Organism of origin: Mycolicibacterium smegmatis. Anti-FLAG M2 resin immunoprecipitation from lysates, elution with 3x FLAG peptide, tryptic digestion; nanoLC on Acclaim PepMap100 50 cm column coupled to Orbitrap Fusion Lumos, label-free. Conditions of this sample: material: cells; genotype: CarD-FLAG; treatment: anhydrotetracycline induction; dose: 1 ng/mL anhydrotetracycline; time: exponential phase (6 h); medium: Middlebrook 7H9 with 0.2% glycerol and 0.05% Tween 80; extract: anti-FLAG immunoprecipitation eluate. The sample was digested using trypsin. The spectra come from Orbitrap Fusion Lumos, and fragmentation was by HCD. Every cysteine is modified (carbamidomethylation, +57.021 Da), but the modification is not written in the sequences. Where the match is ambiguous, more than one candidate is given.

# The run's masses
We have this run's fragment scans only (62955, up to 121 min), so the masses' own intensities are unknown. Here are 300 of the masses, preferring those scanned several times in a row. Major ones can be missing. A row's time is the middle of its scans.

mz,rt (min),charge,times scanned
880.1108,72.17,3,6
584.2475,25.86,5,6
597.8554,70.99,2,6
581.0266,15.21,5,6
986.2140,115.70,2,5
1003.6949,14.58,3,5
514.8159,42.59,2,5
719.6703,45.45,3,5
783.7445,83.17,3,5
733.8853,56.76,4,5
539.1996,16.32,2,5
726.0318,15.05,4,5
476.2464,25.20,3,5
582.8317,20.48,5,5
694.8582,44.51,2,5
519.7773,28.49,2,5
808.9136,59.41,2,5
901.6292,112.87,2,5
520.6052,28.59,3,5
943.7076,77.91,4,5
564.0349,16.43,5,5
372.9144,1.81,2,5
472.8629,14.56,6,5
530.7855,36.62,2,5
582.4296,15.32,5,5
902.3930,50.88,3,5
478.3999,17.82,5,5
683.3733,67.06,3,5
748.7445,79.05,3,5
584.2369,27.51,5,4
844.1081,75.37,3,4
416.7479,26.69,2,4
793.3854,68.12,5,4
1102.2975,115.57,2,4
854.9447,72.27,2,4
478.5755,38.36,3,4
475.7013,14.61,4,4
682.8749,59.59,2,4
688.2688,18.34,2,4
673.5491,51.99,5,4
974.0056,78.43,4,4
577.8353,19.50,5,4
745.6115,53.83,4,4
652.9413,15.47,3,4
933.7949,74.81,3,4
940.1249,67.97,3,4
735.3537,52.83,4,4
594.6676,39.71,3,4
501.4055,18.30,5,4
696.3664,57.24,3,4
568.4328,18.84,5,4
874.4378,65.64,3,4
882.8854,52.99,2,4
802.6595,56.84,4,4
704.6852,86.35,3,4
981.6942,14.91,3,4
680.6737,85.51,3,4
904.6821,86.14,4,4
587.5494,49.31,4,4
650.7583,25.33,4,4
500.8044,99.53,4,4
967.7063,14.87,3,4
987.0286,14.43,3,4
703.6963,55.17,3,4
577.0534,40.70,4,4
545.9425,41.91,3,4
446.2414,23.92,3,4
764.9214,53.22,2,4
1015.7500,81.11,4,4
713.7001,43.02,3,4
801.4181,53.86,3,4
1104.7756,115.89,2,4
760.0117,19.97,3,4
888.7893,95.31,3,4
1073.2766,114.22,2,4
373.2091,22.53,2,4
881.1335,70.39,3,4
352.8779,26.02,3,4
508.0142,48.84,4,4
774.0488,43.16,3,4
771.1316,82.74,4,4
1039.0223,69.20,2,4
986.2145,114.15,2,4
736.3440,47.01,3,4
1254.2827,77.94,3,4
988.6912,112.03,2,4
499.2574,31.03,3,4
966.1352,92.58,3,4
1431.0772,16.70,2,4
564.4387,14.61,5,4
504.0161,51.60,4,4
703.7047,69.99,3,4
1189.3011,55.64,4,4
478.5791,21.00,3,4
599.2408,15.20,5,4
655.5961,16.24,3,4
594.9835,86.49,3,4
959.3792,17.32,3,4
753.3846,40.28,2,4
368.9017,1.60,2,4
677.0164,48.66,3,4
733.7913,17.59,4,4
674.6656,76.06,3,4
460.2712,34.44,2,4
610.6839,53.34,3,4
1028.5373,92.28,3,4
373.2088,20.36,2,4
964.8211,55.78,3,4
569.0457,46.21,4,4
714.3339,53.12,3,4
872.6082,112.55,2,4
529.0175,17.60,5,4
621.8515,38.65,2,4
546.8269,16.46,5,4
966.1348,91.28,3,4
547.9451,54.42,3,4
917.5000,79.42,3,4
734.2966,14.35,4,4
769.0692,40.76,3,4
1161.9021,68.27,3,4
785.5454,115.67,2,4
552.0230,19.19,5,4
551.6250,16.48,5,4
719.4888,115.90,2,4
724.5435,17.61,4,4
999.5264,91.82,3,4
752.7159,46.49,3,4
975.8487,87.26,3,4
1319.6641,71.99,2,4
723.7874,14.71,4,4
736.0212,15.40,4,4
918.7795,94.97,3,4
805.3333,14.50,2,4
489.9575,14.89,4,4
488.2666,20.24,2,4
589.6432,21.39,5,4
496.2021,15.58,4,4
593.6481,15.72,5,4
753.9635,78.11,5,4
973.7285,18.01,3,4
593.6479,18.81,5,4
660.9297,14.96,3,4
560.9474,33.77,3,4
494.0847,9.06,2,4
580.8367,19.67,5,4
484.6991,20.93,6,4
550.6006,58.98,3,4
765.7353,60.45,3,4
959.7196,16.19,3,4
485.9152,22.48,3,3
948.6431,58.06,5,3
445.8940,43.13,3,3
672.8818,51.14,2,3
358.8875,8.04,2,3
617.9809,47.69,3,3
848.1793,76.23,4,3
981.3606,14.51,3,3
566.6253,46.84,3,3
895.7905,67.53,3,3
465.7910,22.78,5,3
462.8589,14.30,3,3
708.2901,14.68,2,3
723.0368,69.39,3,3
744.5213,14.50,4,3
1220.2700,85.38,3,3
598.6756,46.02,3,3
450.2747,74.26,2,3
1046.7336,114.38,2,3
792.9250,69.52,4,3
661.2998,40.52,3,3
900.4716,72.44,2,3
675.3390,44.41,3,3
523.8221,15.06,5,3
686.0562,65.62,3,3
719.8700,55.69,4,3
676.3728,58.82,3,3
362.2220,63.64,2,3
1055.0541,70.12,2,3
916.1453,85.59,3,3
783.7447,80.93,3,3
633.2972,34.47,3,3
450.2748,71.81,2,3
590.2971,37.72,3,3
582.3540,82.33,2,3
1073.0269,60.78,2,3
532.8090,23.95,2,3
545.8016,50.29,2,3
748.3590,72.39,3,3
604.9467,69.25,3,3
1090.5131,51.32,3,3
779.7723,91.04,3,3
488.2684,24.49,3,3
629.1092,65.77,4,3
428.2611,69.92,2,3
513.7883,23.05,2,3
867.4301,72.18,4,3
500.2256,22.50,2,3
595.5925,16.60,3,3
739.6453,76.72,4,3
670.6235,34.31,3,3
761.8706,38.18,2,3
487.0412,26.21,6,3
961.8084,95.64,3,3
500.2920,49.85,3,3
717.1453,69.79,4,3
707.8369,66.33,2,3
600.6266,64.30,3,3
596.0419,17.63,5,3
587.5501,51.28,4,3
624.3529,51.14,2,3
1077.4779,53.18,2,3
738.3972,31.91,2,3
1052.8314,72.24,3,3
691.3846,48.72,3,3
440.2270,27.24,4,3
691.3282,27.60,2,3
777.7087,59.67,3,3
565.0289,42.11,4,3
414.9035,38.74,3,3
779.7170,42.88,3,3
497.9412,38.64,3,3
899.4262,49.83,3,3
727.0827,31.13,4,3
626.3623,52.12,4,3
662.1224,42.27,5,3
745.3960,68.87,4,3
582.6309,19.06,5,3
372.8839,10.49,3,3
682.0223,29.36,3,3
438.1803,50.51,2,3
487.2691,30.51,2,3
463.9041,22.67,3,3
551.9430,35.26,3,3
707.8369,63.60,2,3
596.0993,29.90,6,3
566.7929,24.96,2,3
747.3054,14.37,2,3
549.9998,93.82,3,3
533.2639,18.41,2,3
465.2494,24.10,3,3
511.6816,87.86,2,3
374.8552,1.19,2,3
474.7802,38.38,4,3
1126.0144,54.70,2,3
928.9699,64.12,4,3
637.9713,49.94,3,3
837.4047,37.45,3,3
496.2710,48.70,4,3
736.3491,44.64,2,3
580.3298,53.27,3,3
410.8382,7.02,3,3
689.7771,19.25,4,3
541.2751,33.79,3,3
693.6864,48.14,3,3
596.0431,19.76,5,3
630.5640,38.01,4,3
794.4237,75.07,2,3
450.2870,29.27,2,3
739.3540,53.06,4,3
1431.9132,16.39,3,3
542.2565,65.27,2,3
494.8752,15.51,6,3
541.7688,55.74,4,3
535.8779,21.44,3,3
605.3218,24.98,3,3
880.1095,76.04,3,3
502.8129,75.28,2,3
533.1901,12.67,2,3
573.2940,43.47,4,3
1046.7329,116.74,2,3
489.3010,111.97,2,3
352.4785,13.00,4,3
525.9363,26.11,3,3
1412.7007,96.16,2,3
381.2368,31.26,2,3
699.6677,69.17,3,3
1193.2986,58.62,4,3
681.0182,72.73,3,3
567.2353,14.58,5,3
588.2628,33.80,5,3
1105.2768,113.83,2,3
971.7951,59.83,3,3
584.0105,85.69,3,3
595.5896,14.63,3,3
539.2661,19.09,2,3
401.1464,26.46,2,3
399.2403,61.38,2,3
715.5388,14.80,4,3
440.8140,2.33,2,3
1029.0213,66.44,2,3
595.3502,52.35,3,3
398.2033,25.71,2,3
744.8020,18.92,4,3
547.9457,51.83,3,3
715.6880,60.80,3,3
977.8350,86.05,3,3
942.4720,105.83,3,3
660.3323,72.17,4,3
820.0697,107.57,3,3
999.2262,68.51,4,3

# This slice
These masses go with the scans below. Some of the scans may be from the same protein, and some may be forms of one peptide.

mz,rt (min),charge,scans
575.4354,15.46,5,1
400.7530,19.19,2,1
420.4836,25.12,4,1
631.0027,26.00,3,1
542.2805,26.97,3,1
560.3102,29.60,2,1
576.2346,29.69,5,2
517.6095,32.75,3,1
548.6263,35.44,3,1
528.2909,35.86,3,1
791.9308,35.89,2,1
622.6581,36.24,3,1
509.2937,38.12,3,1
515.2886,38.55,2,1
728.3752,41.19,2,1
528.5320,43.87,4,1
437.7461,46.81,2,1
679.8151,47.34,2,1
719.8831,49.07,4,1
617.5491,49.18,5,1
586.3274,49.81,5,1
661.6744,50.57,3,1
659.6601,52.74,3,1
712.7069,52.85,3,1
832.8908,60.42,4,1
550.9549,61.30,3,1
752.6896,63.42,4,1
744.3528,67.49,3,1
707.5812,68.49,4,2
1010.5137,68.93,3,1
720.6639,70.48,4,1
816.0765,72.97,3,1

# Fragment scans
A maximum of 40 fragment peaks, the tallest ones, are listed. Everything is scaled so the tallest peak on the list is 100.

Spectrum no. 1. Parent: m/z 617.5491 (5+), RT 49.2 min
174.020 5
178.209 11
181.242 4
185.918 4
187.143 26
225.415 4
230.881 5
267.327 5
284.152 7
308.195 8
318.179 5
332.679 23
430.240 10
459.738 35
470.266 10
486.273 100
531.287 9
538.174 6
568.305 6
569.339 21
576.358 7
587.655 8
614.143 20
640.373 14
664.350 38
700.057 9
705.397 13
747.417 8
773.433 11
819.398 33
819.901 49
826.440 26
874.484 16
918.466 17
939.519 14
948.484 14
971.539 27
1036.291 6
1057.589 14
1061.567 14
Possible sequences:
1. RLAEVAGELIDKLHTGGPAALPPLPHSAPR	0.90
Protein: MutT/NUDIX family protein (MSMEI_6737, I7FW08)
Explained peaks: y5²⁺ at 284.152, internal LPP at 308.195, y6²⁺ at 332.679, y4 at 430.240, b4 at 470.266, y9²⁺ at 486.273, b5 at 569.339, b17³⁺ at 587.655, precursor-NH3⁵⁺ at 614.143, b6 at 640.373, y6 at 664.350, b14²⁺ at 773.433, b8 at 826.440, y8 at 874.484, b9 at 939.519, y9 at 971.539

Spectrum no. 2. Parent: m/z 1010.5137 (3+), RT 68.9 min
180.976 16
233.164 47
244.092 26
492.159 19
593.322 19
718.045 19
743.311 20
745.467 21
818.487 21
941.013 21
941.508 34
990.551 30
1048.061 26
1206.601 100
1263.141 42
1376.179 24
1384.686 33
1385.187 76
Possible sequences:
1. FLGGELSDDDVEVTEVAWVPLRELPSR isolated at M+1	0.60
Protein: MutT/NUDIX family protein (MSMEI_6737, I7FW08), if the peptide is right
Explained peaks: a2 at 233.164, internal GGE at 244.092, y16²⁺ at 941.013, y16²⁺ isotope at 941.508, y17²⁺ at 990.551, y18²⁺ at 1048.061, y21²⁺ at 1206.601, y22²⁺ at 1263.141, y25-NH3²⁺ at 1376.179, y25²⁺ at 1384.686, y25²⁺ isotope at 1385.187

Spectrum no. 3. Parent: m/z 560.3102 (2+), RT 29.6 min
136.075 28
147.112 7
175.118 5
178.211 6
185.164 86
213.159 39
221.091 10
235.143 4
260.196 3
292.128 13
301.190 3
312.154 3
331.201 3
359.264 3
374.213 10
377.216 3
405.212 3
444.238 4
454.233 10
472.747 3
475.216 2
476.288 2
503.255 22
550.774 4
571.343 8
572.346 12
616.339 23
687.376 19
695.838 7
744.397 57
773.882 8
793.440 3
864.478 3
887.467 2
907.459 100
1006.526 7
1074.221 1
Possible sequences:
1. IVYGALEQAR	0.99
Protein: Small ribosomal subunit protein uS7 (rpsG, A0QS97)
Explained peaks: immonium Y at 136.075, y1 at 175.118, a2 at 185.164, b2 at 213.159, internal YG at 221.091, internal YGA at 292.128, y3 at 374.213, internal YGAL at 405.212, y8²⁺ at 454.233, y4 at 503.255, y5 at 616.339, y6 at 687.376, y7 at 744.397, y8 at 907.459, y9 at 1006.526

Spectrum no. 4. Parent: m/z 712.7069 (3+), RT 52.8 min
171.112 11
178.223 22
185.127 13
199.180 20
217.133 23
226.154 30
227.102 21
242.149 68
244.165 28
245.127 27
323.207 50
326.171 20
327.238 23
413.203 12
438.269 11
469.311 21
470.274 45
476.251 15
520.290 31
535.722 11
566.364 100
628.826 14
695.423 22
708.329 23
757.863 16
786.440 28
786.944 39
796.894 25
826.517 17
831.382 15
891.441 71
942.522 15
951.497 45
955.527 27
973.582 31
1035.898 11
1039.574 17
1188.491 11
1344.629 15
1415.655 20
Possible sequences:
1. LAGLPGLVADYDPEHGVAVSR	0.90
Protein: Lipase/esterase LipN (MSMEI_2348, I7G6G5)
Explained peaks: b2 at 185.127, b3 at 242.149, internal PGLVA at 438.269, y9²⁺ at 476.251, y13²⁺ at 708.329, y14²⁺ at 757.863, y17²⁺ at 891.441, y9 at 951.497, y13 at 1415.655

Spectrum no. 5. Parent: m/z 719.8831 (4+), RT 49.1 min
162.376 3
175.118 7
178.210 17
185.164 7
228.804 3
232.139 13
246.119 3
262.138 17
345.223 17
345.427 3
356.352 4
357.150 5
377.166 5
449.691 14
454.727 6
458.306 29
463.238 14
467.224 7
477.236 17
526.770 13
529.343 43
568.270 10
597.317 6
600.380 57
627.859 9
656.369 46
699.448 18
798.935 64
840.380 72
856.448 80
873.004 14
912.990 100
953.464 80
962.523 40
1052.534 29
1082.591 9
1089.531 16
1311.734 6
Possible sequences:
1. TVHETSAGGLVIDGIDGPKDSQVAALIGR	0.99
Protein: MutT/NUDIX family protein (MSMEI_6737, I7FW08)
Explained peaks: y1 at 175.118, y2 at 232.139, y3 at 345.223, y4 at 458.306, b4 at 467.224, b10²⁺ at 477.236, b11²⁺ at 526.770, y5 at 529.343, b5 at 568.270, y6 at 600.380, y12²⁺ at 627.859, y13²⁺ at 656.369, y7 at 699.448, y16²⁺ at 798.935, b9 at 840.380, y17²⁺ at 856.448, y18²⁺ at 912.990, b10 at 953.464, y19²⁺ at 962.523, b11 at 1052.534, b22²⁺ at 1089.531, y13 at 1311.734

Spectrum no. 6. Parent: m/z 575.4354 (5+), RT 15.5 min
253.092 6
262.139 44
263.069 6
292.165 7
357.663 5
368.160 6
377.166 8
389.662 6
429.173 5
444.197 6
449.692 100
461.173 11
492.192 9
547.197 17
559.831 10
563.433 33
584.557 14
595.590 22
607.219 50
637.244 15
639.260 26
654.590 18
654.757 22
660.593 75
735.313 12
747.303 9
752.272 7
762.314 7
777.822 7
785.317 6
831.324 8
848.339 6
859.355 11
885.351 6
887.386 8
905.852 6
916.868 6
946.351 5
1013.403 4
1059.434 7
Possible sequences: unidentified

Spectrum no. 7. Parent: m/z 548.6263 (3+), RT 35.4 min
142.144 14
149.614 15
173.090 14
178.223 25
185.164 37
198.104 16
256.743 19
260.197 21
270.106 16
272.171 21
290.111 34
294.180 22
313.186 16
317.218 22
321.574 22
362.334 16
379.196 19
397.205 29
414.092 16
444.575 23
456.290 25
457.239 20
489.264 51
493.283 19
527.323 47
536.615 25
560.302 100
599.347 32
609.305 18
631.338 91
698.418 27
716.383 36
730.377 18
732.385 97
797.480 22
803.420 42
Possible sequences:
1. QALTLADQATAAGDVAK	0.99
Protein: 35 kDa protein (MSMEG_2695, A0QVU2)
Explained peaks: internal AT at 173.090, b3 at 313.186, y3 at 317.218, b4-NH3 at 397.205, y10-H2O²⁺ at 457.239, y5 at 489.264, b5 at 527.323, y6 at 560.302, y7 at 631.338, y8 at 732.385, y9 at 803.420

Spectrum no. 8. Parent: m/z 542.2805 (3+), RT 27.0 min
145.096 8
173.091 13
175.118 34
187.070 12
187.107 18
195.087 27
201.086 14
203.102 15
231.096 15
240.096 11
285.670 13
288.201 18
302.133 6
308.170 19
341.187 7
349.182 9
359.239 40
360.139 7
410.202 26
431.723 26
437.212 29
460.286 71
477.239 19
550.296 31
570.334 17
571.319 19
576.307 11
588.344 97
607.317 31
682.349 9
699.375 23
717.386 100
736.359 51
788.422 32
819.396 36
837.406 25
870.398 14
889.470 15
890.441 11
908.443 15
Possible sequences:
1. GHIELGETAEQTAIR	0.99
Protein: MutT/NUDIX family protein (MSMEI_6737, I7FW08)
Explained peaks: internal TA-CO at 145.096, internal TA at 173.091, y1 at 175.118, internal GE at 187.070, b2 at 195.087, internal AE at 201.086, internal ET-CO at 203.102, internal ET at 231.096, y5-H2O²⁺ at 285.670, y2 at 288.201, internal ETA at 302.133, b3 at 308.170, y3 at 359.239, b8-H2O²⁺ at 410.202, b4 at 437.212, y4 at 460.286, b5 at 550.296, y5-H2O at 570.334, y5-NH3 at 571.319, y5 at 588.344, b6 at 607.317, y6-H2O at 699.375, y6 at 717.386, b7 at 736.359, y7 at 788.422, b8-H2O at 819.396, b8 at 837.406, y8 at 889.470, b9 at 908.443

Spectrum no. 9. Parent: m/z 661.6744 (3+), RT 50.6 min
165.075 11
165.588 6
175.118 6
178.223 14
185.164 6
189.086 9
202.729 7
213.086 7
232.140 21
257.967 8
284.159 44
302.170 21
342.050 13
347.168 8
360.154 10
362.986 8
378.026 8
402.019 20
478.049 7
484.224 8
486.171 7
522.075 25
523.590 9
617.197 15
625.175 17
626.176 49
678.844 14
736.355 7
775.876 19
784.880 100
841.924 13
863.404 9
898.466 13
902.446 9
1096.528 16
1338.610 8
Possible sequences:
1. STIIPDFIGHTFAVHDGR	0.99
Protein: Small ribosomal subunit protein uS19 (rpsS, A0QSD5)
Explained peaks: y1 at 175.118, b2 at 189.086, internal PD at 213.086, y2 at 232.140, b3-H2O at 284.159, b3 at 302.170, y3 at 347.168, internal PDF at 360.154, y4 at 484.224, y12²⁺ at 678.844, y13²⁺ at 736.355, y14-H2O²⁺ at 775.876, y14²⁺ at 784.880, y8 at 902.446, y10 at 1096.528

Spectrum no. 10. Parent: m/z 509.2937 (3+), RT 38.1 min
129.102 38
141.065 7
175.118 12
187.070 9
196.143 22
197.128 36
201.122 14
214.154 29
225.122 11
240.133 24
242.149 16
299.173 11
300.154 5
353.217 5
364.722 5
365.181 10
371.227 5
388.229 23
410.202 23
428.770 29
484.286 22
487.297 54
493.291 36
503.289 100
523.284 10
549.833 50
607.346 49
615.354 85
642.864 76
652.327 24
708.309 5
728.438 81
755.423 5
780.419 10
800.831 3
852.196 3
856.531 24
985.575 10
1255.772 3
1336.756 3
Possible sequences:
1. QLADIEKLQVNVR	0.99
Protein: 35 kDa protein (MSMEG_2695, A0QVU2)
Explained peaks: y1 at 175.118, internal AD at 187.070, a2 at 214.154, b2-NH3 at 225.122, b2 at 242.149, internal LAD at 300.154, internal IEK-H2O at 353.217, y6²⁺ at 364.722, internal IEK at 371.227, y3 at 388.229, b4-H2O at 410.202, y7²⁺ at 428.770, y8-H2O²⁺ at 484.286, y4 at 487.297, y8²⁺ at 493.291, precursor-H2O³⁺ at 503.289, b5-H2O at 523.284, y9²⁺ at 549.833, y10²⁺ at 607.346, y5 at 615.354, y11²⁺ at 642.864, b6-H2O at 652.327, y6 at 728.438, b7-H2O at 780.419, y7 at 856.531, y8 at 985.575

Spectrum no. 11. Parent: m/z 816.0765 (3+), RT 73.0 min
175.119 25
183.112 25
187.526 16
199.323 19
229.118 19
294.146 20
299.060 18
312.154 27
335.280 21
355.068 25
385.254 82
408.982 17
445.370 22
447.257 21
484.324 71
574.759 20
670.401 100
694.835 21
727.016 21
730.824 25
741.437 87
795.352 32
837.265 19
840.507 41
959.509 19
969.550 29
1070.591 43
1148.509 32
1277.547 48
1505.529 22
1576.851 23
Possible sequences:
1. FLGGELSDDDVEVTEVAWVPLR	0.90
Protein: MutT/NUDIX family protein (MSMEI_6737, I7FW08)
Explained peaks: y1 at 175.119, internal VE at 229.118, y3 at 385.254, y4 at 484.324, y5 at 670.401, y6 at 741.437, y7 at 840.507, y8 at 969.550, y9 at 1070.591, b11 at 1148.509, b12 at 1277.547

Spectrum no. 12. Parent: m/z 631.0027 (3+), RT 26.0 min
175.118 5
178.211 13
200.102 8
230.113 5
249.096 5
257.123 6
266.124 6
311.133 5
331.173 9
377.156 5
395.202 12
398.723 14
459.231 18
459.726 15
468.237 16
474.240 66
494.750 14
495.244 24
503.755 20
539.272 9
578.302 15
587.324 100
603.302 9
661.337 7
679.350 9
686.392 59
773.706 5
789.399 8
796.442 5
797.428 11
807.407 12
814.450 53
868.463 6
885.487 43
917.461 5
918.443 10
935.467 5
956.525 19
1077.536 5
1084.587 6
Possible sequences:
1. QHQALTQQAAQVIGNQR	0.99
Protein: 35 kDa protein (MSMEG_2695, A0QVU2)
Explained peaks: y1 at 175.118, internal QA at 200.102, internal TQ at 230.113, b2-NH3 at 249.096, internal QQ at 257.123, b2 at 266.124, b6-H2O²⁺ at 331.173, b3-NH3 at 377.156, b7-H2O²⁺ at 395.202, b8-H2O²⁺ at 459.231, b8-NH3²⁺ at 459.726, b8²⁺ at 468.237, y4 at 474.240, b9-H2O²⁺ at 494.750, b9-NH3²⁺ at 495.244, b9²⁺ at 503.755, b10²⁺ at 539.272, b5 at 578.302, y5 at 587.324, b11²⁺ at 603.302, b6-H2O at 661.337, b6 at 679.350, y6 at 686.392, b7-H2O at 789.399, y7-NH3 at 797.428, b7 at 807.407, y7 at 814.450, y8-NH3 at 868.463, y8 at 885.487, b8-H2O at 917.461, b8-NH3 at 918.443, b8 at 935.467, y9 at 956.525, b10 at 1077.536, y10 at 1084.587

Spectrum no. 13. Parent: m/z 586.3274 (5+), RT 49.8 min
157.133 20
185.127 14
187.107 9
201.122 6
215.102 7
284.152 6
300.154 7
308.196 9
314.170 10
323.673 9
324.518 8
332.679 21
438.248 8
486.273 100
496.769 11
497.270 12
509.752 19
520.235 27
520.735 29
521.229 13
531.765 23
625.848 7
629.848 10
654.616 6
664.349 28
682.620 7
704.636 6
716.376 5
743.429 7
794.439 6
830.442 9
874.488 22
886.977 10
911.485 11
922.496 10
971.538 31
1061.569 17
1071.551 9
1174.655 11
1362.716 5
Relative to scan 1, this peptide measures about 156.11 Da lighter. Shared peaks include that scan's y5²⁺, y6, y6²⁺, y8, y9 and y9²⁺.
Possible sequences:
1. LAEVAGELIDKLHTGGPAALPPLPHSAPR	0.90
Protein: MutT/NUDIX family protein (MSMEI_6737, I7FW08)
Explained peaks: a2 at 157.133, b2 at 185.127, y5²⁺ at 284.152, internal AEV at 300.154, internal LPP at 308.196, b3 at 314.170, y6-H2O²⁺ at 323.673, y9³⁺ at 324.518, y6²⁺ at 332.679, y9²⁺ at 486.273, y6 at 664.349, y8 at 874.488, b18²⁺ at 886.977, b19²⁺ at 922.496, y9 at 971.538

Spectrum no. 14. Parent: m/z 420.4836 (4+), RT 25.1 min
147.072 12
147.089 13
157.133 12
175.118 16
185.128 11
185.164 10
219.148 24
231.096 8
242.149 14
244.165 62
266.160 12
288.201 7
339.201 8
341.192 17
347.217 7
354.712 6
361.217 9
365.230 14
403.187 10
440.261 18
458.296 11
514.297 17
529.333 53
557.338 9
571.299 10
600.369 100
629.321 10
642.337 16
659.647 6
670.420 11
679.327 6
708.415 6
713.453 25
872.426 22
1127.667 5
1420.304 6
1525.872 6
Possible sequences:
1. KHVPVFVTEAMVGHK	0.99
Protein: Small ribosomal subunit protein uS19 (rpsS, A0QSD5)
Explained peaks: b2 at 266.160, y3 at 341.192, b3-H2O at 347.217, b6²⁺ at 354.712, b3 at 365.230, y4 at 440.261, y5 at 571.299, y6 at 642.337, b6 at 708.415, y8 at 872.426
Probable second peptide in the scan: GAIAATLPK/2 at m/z 421.26, with b3 at 242.149, y2 at 244.165, y4 at 458.296, y5 at 529.333, y6 at 600.369, y7 at 713.453

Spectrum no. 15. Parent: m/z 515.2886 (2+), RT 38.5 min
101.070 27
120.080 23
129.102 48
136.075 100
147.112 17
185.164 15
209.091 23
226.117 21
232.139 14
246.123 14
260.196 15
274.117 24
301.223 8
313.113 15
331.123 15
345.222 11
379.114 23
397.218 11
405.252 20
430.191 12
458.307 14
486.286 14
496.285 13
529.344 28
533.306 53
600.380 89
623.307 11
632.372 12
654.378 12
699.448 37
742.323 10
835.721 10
Compared with scan 5, the neutral mass is about 1846.94 Da lighter. Shared peaks include that scan's y2, y3, y4, y5, y6 and y7.
Possible sequences:
1. DSQVAALIGR	0.99
Protein: MutT/NUDIX family protein (MSMEI_6737, I7FW08)
Explained peaks: immonium Q at 101.070, y2 at 232.139, b3-H2O at 313.113, b3 at 331.123, y3 at 345.222, b4 at 430.191, y4 at 458.307, y5 at 529.344, y6 at 600.380, y7 at 699.448
Probable second peptide in the scan: NKPGVYTKVCNYVSWIK/4 at m/z 514.77, with y1 at 147.112, y2 at 260.196, b4 at 397.218, b5 at 496.285, y4 at 533.306, y5 at 632.372

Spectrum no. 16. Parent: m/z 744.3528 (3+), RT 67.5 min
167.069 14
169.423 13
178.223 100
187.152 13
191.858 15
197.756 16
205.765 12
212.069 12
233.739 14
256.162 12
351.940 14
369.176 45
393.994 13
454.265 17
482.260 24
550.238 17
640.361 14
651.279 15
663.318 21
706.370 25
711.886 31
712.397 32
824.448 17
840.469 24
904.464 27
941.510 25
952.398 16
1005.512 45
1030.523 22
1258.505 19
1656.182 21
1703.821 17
Possible sequences: none found

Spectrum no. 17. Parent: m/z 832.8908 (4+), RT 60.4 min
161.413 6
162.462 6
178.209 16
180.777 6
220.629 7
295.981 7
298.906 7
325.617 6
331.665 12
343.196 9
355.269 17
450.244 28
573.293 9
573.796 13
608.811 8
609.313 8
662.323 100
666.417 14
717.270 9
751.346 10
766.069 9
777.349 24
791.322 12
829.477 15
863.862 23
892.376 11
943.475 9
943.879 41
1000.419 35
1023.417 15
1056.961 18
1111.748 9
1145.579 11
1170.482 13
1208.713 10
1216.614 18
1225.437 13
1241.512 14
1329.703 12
Possible sequences:
1. KLLPDVYSNDALICFNSHAFMDDPDFQR	0.99
Protein: Rmt3 (rmt3, Q2YHH8)
Explained peaks: y5²⁺ at 331.665, b3 at 355.269, y3 at 450.244, b10²⁺ at 573.293, b11²⁺ at 608.811, b11²⁺ isotope at 609.313, y5 at 662.323, b6 at 666.417, y6 at 777.349, b7 at 829.477, y14²⁺ at 863.862, y7 at 892.376, y15²⁺ at 943.879, y16²⁺ at 1000.419, y8 at 1023.417, y17²⁺ at 1056.961, b10 at 1145.579, y9 at 1170.482, b11 at 1216.614, y10 at 1241.512, b12 at 1329.703

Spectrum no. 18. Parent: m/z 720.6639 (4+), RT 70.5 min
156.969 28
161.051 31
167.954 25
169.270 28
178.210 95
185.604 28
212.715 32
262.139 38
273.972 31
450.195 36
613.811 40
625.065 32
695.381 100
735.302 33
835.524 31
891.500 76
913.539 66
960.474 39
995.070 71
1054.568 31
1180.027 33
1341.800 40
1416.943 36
Possible sequences:
1. RPLVNDPVYGSQLVTQLVNKVLLEGK	0.60
Protein: Small ribosomal subunit protein uS7 (rpsG, A0QS97), if the peptide is right
Explained peaks: b6 at 695.381, b8 at 891.500, y17²⁺ at 913.539, y18²⁺ at 995.070, b9 at 1054.568, y12 at 1341.800

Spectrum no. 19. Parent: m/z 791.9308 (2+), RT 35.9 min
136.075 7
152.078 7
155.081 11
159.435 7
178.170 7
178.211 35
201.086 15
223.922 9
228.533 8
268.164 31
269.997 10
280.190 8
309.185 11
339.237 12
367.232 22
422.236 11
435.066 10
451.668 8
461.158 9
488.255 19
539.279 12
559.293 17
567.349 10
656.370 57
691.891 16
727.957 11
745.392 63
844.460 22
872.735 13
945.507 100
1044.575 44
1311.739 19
Possible sequences:
1. AEAPGLVTVSVAGQQR	0.99
Protein: Large ribosomal subunit protein bL32 (rpmF, A0R3I9)
Explained peaks: internal PG at 155.081, b2 at 201.086, internal PGL at 268.164, internal PGLV at 367.232, y4 at 488.255, b6 at 539.279, y5 at 559.293, internal PGLVTV at 567.349, y13²⁺ at 656.370, y14²⁺ at 691.891, y7 at 745.392, y8 at 844.460, y9 at 945.507, y10 at 1044.575, y13 at 1311.739

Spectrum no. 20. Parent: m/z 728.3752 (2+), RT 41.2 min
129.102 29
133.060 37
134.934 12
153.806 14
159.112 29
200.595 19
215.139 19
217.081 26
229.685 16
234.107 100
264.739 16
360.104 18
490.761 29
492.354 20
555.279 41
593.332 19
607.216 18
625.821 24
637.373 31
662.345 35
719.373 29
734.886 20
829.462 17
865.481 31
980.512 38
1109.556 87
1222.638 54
Possible sequences:
1. RPALAQLDDELTN	0.99
Protein: Lipolytic enzyme, G-D-S-L (MSMEI_3594, I7G3D5)
Explained peaks: y1 at 133.060, internal LT at 215.139, y2-NH3 at 217.081, y2 at 234.107, internal DDE at 360.104, b9²⁺ at 490.761, b10²⁺ at 555.279, b6 at 637.373, b12²⁺ at 662.345, precursor-H2O²⁺ at 719.373, b8 at 865.481, b9 at 980.512, b10 at 1109.556, b11 at 1222.638

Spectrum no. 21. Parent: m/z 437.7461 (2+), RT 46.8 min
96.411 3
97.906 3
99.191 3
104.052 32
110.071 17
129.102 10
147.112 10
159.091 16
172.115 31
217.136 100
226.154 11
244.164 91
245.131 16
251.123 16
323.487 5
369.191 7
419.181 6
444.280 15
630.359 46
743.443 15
Possible sequences:
1. MLWSLPK	0.99
Protein: MutT/NUDIX family protein (MSMEI_6737, I7FW08)
Explained peaks: immonium M at 104.052, y1-H2O at 129.102, y1 at 147.112, immonium W at 159.091, a2 at 217.136, y2-H2O at 226.154, y2 at 244.164, b2 at 245.131, y4 at 444.280, y5 at 630.359, y6 at 743.443

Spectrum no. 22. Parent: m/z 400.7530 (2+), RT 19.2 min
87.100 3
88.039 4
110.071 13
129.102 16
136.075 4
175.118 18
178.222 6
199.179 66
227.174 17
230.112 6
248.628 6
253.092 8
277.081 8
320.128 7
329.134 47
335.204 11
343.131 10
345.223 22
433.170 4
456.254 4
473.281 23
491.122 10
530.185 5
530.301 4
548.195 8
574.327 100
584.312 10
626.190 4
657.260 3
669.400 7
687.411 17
Possible sequences:
1. LLTQAVR	0.90
Protein: Rmt3 (rmt3, Q2YHH8)
Explained peaks: y1 at 175.118, a2 at 199.179, b2 at 227.174, internal TQ at 230.112, y6-H2O²⁺ at 335.204, y3 at 345.223, y4-NH3 at 456.254, y4 at 473.281, y5 at 574.327, y6-H2O at 669.400, y6 at 687.411

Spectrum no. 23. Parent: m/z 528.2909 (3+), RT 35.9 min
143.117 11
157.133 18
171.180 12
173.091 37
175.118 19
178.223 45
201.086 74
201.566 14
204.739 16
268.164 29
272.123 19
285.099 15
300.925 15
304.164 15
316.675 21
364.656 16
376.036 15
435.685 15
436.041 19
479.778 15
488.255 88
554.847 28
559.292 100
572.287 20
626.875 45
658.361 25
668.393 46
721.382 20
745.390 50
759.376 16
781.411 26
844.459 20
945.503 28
Same neutral mass as scan 19, at another charge and at about the same time. The peaks in common include scan 19's b2, y4, y5, y7, y8 and y9.
Possible sequences:
1. AEAPGLVTVSVAGQQR	0.99
Protein: Large ribosomal subunit protein bL32 (rpmF, A0R3I9)
Explained peaks: a2 at 173.091, y1 at 175.118, b2 at 201.086, internal PGL at 268.164, b3 at 272.123, y4 at 488.255, y5 at 559.292, y6 at 658.361, b8-H2O at 721.382, y7 at 745.390, y8 at 844.459, y9 at 945.503

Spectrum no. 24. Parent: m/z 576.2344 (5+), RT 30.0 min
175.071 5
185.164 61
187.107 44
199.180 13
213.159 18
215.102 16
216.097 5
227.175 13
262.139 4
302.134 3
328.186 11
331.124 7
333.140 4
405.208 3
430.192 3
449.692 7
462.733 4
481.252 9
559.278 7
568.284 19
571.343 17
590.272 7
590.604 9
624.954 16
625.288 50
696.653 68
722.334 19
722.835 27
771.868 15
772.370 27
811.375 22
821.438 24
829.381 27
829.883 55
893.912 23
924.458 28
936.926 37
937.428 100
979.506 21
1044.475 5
Possible sequences: no peptide assigned

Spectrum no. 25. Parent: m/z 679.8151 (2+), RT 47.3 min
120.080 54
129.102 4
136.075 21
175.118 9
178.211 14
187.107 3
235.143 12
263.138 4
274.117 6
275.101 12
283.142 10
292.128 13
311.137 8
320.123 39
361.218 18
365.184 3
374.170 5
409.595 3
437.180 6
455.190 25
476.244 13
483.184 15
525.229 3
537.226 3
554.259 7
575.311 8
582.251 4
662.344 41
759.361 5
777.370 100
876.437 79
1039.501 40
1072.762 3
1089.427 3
Possible sequences:
1. N(deam)GFYVDSVDSVR	0.98
Protein: Rmt3 (rmt3, Q2YHH8)
Explained peaks: immonium F at 120.080, immonium Y at 136.075, y1 at 175.118, internal SV at 187.107, internal YV-CO at 235.143, internal YV at 263.138, internal FY-CO at 283.142, a3 at 292.128, internal FY at 311.137, b3 at 320.123, y3 at 361.218, a4 at 455.190, y4 at 476.244, b4 at 483.184, internal FYVD at 525.229, a5 at 554.259, y5 at 575.311, b5 at 582.251, y6 at 662.344, y7-H2O at 759.361, y7 at 777.370, y8 at 876.437, y9 at 1039.501

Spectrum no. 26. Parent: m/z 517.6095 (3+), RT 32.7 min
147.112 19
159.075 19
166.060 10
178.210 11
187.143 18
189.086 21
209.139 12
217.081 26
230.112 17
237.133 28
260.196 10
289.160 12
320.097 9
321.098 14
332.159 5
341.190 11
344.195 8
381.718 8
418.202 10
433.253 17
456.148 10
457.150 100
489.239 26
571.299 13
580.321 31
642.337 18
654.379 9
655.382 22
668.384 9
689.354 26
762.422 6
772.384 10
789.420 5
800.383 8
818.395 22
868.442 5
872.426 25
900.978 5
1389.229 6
Relative to scan 14, this peptide measures about 128.10 Da lighter. Shared peaks include scan 14's y3, y5, y6 and y8. Moved by the same mass: that scan's b3 to 237.133 (b2 here), b6 to 580.321 (b5 here).
Possible sequences:
1. HVPVFVTEAMVGHK	0.99
Protein: Small ribosomal subunit protein uS19 (rpsS, A0QSD5)
Explained peaks: y1 at 147.112, a2 at 209.139, b2 at 237.133, y3 at 341.190, internal PVF at 344.195, b7-H2O²⁺ at 381.718, b4 at 433.253, y5 at 571.299, b5 at 580.321, y6 at 642.337, b7-H2O at 762.422, y8 at 872.426

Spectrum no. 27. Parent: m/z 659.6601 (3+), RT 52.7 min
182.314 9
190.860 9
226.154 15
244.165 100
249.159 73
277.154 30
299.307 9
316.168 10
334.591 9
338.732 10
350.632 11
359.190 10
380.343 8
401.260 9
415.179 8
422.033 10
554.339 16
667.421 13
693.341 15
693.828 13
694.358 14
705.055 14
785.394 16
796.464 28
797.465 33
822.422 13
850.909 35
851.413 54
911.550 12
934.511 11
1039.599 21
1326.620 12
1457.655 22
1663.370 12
Possible sequences:
1. YLMALFSSKVDEYADPK	0.90
Protein: 35 kDa protein (MSMEG_2695, A0QVU2)
Explained peaks: y2-H2O at 226.154, y2 at 244.165, a2 at 249.159, b2 at 277.154, internal LMA at 316.168, y3 at 359.190, y12²⁺ at 693.341, y14²⁺ at 785.394, y15²⁺ at 850.909, y15²⁺ isotope at 851.413

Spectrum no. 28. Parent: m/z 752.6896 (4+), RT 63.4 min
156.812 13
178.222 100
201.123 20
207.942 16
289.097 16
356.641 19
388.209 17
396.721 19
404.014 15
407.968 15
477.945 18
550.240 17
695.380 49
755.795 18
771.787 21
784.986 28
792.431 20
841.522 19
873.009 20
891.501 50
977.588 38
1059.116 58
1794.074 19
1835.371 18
Possible sequences:
1. RPLVNDPVYGSQLVTQLVNKVLLEGKK	0.60
Protein: Small ribosomal subunit protein uS7 (rpsG, A0QS97), if the peptide is right
Explained peaks: internal VT at 201.123, b7-NH3²⁺ at 388.209, b7²⁺ at 396.721, b6 at 695.380, y21³⁺ at 771.787, y14²⁺ at 784.986, b7 at 792.431, y15²⁺ at 841.522, b8 at 891.501, y18²⁺ at 977.588, y19²⁺ at 1059.116

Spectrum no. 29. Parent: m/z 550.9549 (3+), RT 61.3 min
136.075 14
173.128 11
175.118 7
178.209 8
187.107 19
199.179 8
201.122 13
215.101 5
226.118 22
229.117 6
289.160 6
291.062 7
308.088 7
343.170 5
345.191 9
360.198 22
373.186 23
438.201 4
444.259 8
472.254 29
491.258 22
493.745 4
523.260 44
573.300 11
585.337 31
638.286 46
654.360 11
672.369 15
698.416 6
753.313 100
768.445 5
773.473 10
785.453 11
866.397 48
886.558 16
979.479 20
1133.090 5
Possible sequences:
1. LSPGAFVLLDDYANR	0.99
Protein: Rmt3 (rmt3, Q2YHH8)
Explained peaks: immonium Y at 136.075, a2 at 173.128, y1 at 175.118, b2 at 201.122, internal PGA at 226.118, internal LD at 229.117, y2 at 289.160, y3-NH3 at 343.170, y3 at 360.198, internal PGAF at 373.186, internal PGAFV at 472.254, y4 at 523.260, b6 at 573.300, internal PGAFVL at 585.337, y5 at 638.286, b7-H2O at 654.360, b7 at 672.369, y6 at 753.313, b8 at 785.453, y7 at 866.397, y8 at 979.479

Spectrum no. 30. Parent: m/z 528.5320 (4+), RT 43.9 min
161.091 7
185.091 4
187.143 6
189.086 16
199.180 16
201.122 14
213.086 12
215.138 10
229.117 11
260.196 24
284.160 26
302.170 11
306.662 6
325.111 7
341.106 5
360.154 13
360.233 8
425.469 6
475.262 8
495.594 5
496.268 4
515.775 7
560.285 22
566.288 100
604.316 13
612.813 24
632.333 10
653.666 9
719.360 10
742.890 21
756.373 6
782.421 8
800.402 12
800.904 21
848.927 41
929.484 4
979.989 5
Against scan 9, the neutral mass is about 128.10 Da heavier. Shared peaks include scan 9's b2 and b3. Moved by the same mass, divided by the ion's charge: that scan's y2 to 360.233 (y3 here), y3 to 475.262 (y4 here), y12²⁺ to 742.890 (y13²⁺ here), y13²⁺ to 800.402 (y14²⁺ here), y14²⁺ to 848.927 (y15²⁺ here).
Possible sequences:
1. STIIPDFIGHTFAVHDGRK	0.99
Protein: Small ribosomal subunit protein uS19 (rpsS, A0QSD5)
Explained peaks: a2 at 161.091, internal PD-CO at 185.091, internal TI-CO at 187.143, b2 at 189.086, internal PD at 213.086, internal TI at 215.138, b3-H2O at 284.160, b3 at 302.170, y5²⁺ at 306.662, internal PDF at 360.154, y3 at 360.233, y4 at 475.262, y13³⁺ at 495.594, y9²⁺ at 515.775, y15³⁺ at 566.288, y11²⁺ at 612.813, y13²⁺ at 742.890, y7 at 782.421, y14²⁺ at 800.402, y14²⁺ isotope at 800.904, y15²⁺ at 848.927, y8 at 929.484

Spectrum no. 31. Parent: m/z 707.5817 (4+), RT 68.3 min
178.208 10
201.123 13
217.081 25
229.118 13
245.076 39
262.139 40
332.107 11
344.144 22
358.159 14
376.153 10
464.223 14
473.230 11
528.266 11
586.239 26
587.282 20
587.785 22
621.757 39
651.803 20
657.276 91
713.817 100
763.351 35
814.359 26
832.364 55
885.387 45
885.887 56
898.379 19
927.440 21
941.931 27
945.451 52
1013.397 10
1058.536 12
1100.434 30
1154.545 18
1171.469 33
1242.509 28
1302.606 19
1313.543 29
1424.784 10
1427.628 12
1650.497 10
Possible sequences:
1. GLPEM(ox)QTQHTCILLEDISEACN(-nh3)LR	0.35
Protein: Radical SAM domain protein (MSMEG_5410, A0R3B3), if the peptide is right
Explained peaks: internal LED at 358.159, y8-H2O²⁺ at 464.223, y8²⁺ at 473.230, y11²⁺ at 651.803, b13²⁺ at 763.351, y7-H2O at 814.359, y7 at 832.364, y8-H2O at 927.440, b16²⁺ at 941.931, y8 at 945.451, y11 at 1302.606

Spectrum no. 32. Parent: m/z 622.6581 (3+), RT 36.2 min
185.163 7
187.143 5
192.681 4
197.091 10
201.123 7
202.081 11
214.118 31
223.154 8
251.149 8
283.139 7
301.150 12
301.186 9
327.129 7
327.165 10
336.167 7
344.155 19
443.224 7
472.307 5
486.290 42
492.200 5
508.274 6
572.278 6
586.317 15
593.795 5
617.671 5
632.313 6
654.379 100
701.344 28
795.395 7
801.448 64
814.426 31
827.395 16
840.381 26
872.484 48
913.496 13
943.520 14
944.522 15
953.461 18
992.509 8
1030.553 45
Relative to scan 5, this peptide measures about 1010.55 Da lighter. Recurring here: scan 5's b9 and b10. Shifted by that mass: that scan's y13 to 301.186 (y3 here).
Possible sequences:
1. TVHETSAGGLVIDGIDGPK	0.90
Protein: MutT/NUDIX family protein (MSMEI_6737, I7FW08)
Explained peaks: b2 at 201.123, y3 at 301.186, y6 at 586.317, y7 at 701.344, y8 at 814.426, b9 at 840.381, y9 at 913.496, b10 at 953.461

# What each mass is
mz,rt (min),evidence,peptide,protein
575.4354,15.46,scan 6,unknown,-
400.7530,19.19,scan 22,LLTQAVR,rmt3
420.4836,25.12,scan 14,KHVPVFVTEAMVGHK,rpsS
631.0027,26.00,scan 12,QHQALTQQAAQVIGNQR,35 kDa protein (A0QVU2)
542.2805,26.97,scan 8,GHIELGETAEQTAIR,MutT/NUDIX family protein (I7FW08)
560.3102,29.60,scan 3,IVYGALEQAR,rpsG
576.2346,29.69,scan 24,unknown,-
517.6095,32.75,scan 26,HVPVFVTEAMVGHK,rpsS
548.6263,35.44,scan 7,QALTLADQATAAGDVAK,35 kDa protein (A0QVU2)
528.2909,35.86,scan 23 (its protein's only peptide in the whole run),AEAPGLVTVSVAGQQR,rpmF (rests on one peptide)
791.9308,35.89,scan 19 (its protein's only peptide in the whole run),AEAPGLVTVSVAGQQR,rpmF (rests on one peptide)
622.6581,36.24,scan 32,TVHETSAGGLVIDGIDGPK,MutT/NUDIX family protein (I7FW08)
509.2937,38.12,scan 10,QLADIEKLQVNVR,35 kDa protein (A0QVU2)
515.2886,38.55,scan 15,DSQVAALIGR,MutT/NUDIX family protein (I7FW08)
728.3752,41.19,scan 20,RPALAQLDDELTN,"Lipolytic enzyme, G-D-S-L (I7G3D5)"
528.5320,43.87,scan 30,STIIPDFIGHTFAVHDGRK,rpsS
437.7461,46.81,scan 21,MLWSLPK,MutT/NUDIX family protein (I7FW08)
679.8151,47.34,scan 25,N(deam)GFYVDSVDSVR,rmt3
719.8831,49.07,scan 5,TVHETSAGGLVIDGIDGPKDSQVAALIGR,MutT/NUDIX family protein (I7FW08)
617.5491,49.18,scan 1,RLAEVAGELIDKLHTGGPAALPPLPHSAPR,MutT/NUDIX family protein (I7FW08)
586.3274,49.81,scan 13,LAEVAGELIDKLHTGGPAALPPLPHSAPR,MutT/NUDIX family protein (I7FW08)
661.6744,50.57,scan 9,STIIPDFIGHTFAVHDGR,rpsS
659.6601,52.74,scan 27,YLMALFSSKVDEYADPK,35 kDa protein (A0QVU2)
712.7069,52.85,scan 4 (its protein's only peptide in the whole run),LAGLPGLVADYDPEHGVAVSR,Lipase/esterase LipN (I7G6G5) (rests on one peptide)
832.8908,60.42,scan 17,KLLPDVYSNDALICFNSHAFMDDPDFQR,rmt3
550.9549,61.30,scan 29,LSPGAFVLLDDYANR,rmt3
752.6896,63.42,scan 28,RPLVNDPVYGSQLVTQLVNKVLLEGKK (uncertain),"rpsG, if the peptide is right"
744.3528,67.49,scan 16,unknown,-
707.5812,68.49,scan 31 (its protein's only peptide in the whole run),GLPEM(ox)QTQHTCILLEDISEACN(-nh3)LR (only a guess),"Radical SAM domain protein (A0R3B3), if the peptide is right (rests on one peptide)"
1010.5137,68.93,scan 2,FLGGELSDDDVEVTEVAWVPLRELPSR isolated at M+1 (uncertain),"MutT/NUDIX family protein (I7FW08), if the peptide is right"
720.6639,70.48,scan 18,RPLVNDPVYGSQLVTQLVNKVLLEGK (uncertain),"rpsG, if the peptide is right"
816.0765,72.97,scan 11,FLGGELSDDDVEVTEVAWVPLR,MutT/NUDIX family protein (I7FW08)

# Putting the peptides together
- Scans 1, 5, 8, 11, 13, 15, 21 and 32: 8 peptides of MutT/NUDIX family protein (MSMEI_6737, I7FW08). These scans cover residues 119-147, 154-175, 216-237 and 250-279 of its 311 residues. Scan 2 may belong here too.
- Scans 7, 10, 12 and 27: 4 peptides of 35 kDa protein (MSMEG_2695, A0QVU2). These scans cover residues 11-27, 40-56 and 65-94 of its 279 residues.
- Scans 9, 14, 26 and 30: 4 peptides of Small ribosomal subunit protein uS19 (rpsS, A0QSD5). These scans cover residues 38-70 of its 93 residues.
- Scans 17, 22, 25 and 29: 4 peptides of Rmt3 (rmt3, Q2YHH8). These scans cover residues 45-51, 59-86, 184-195 and 247-261 of its 296 residues.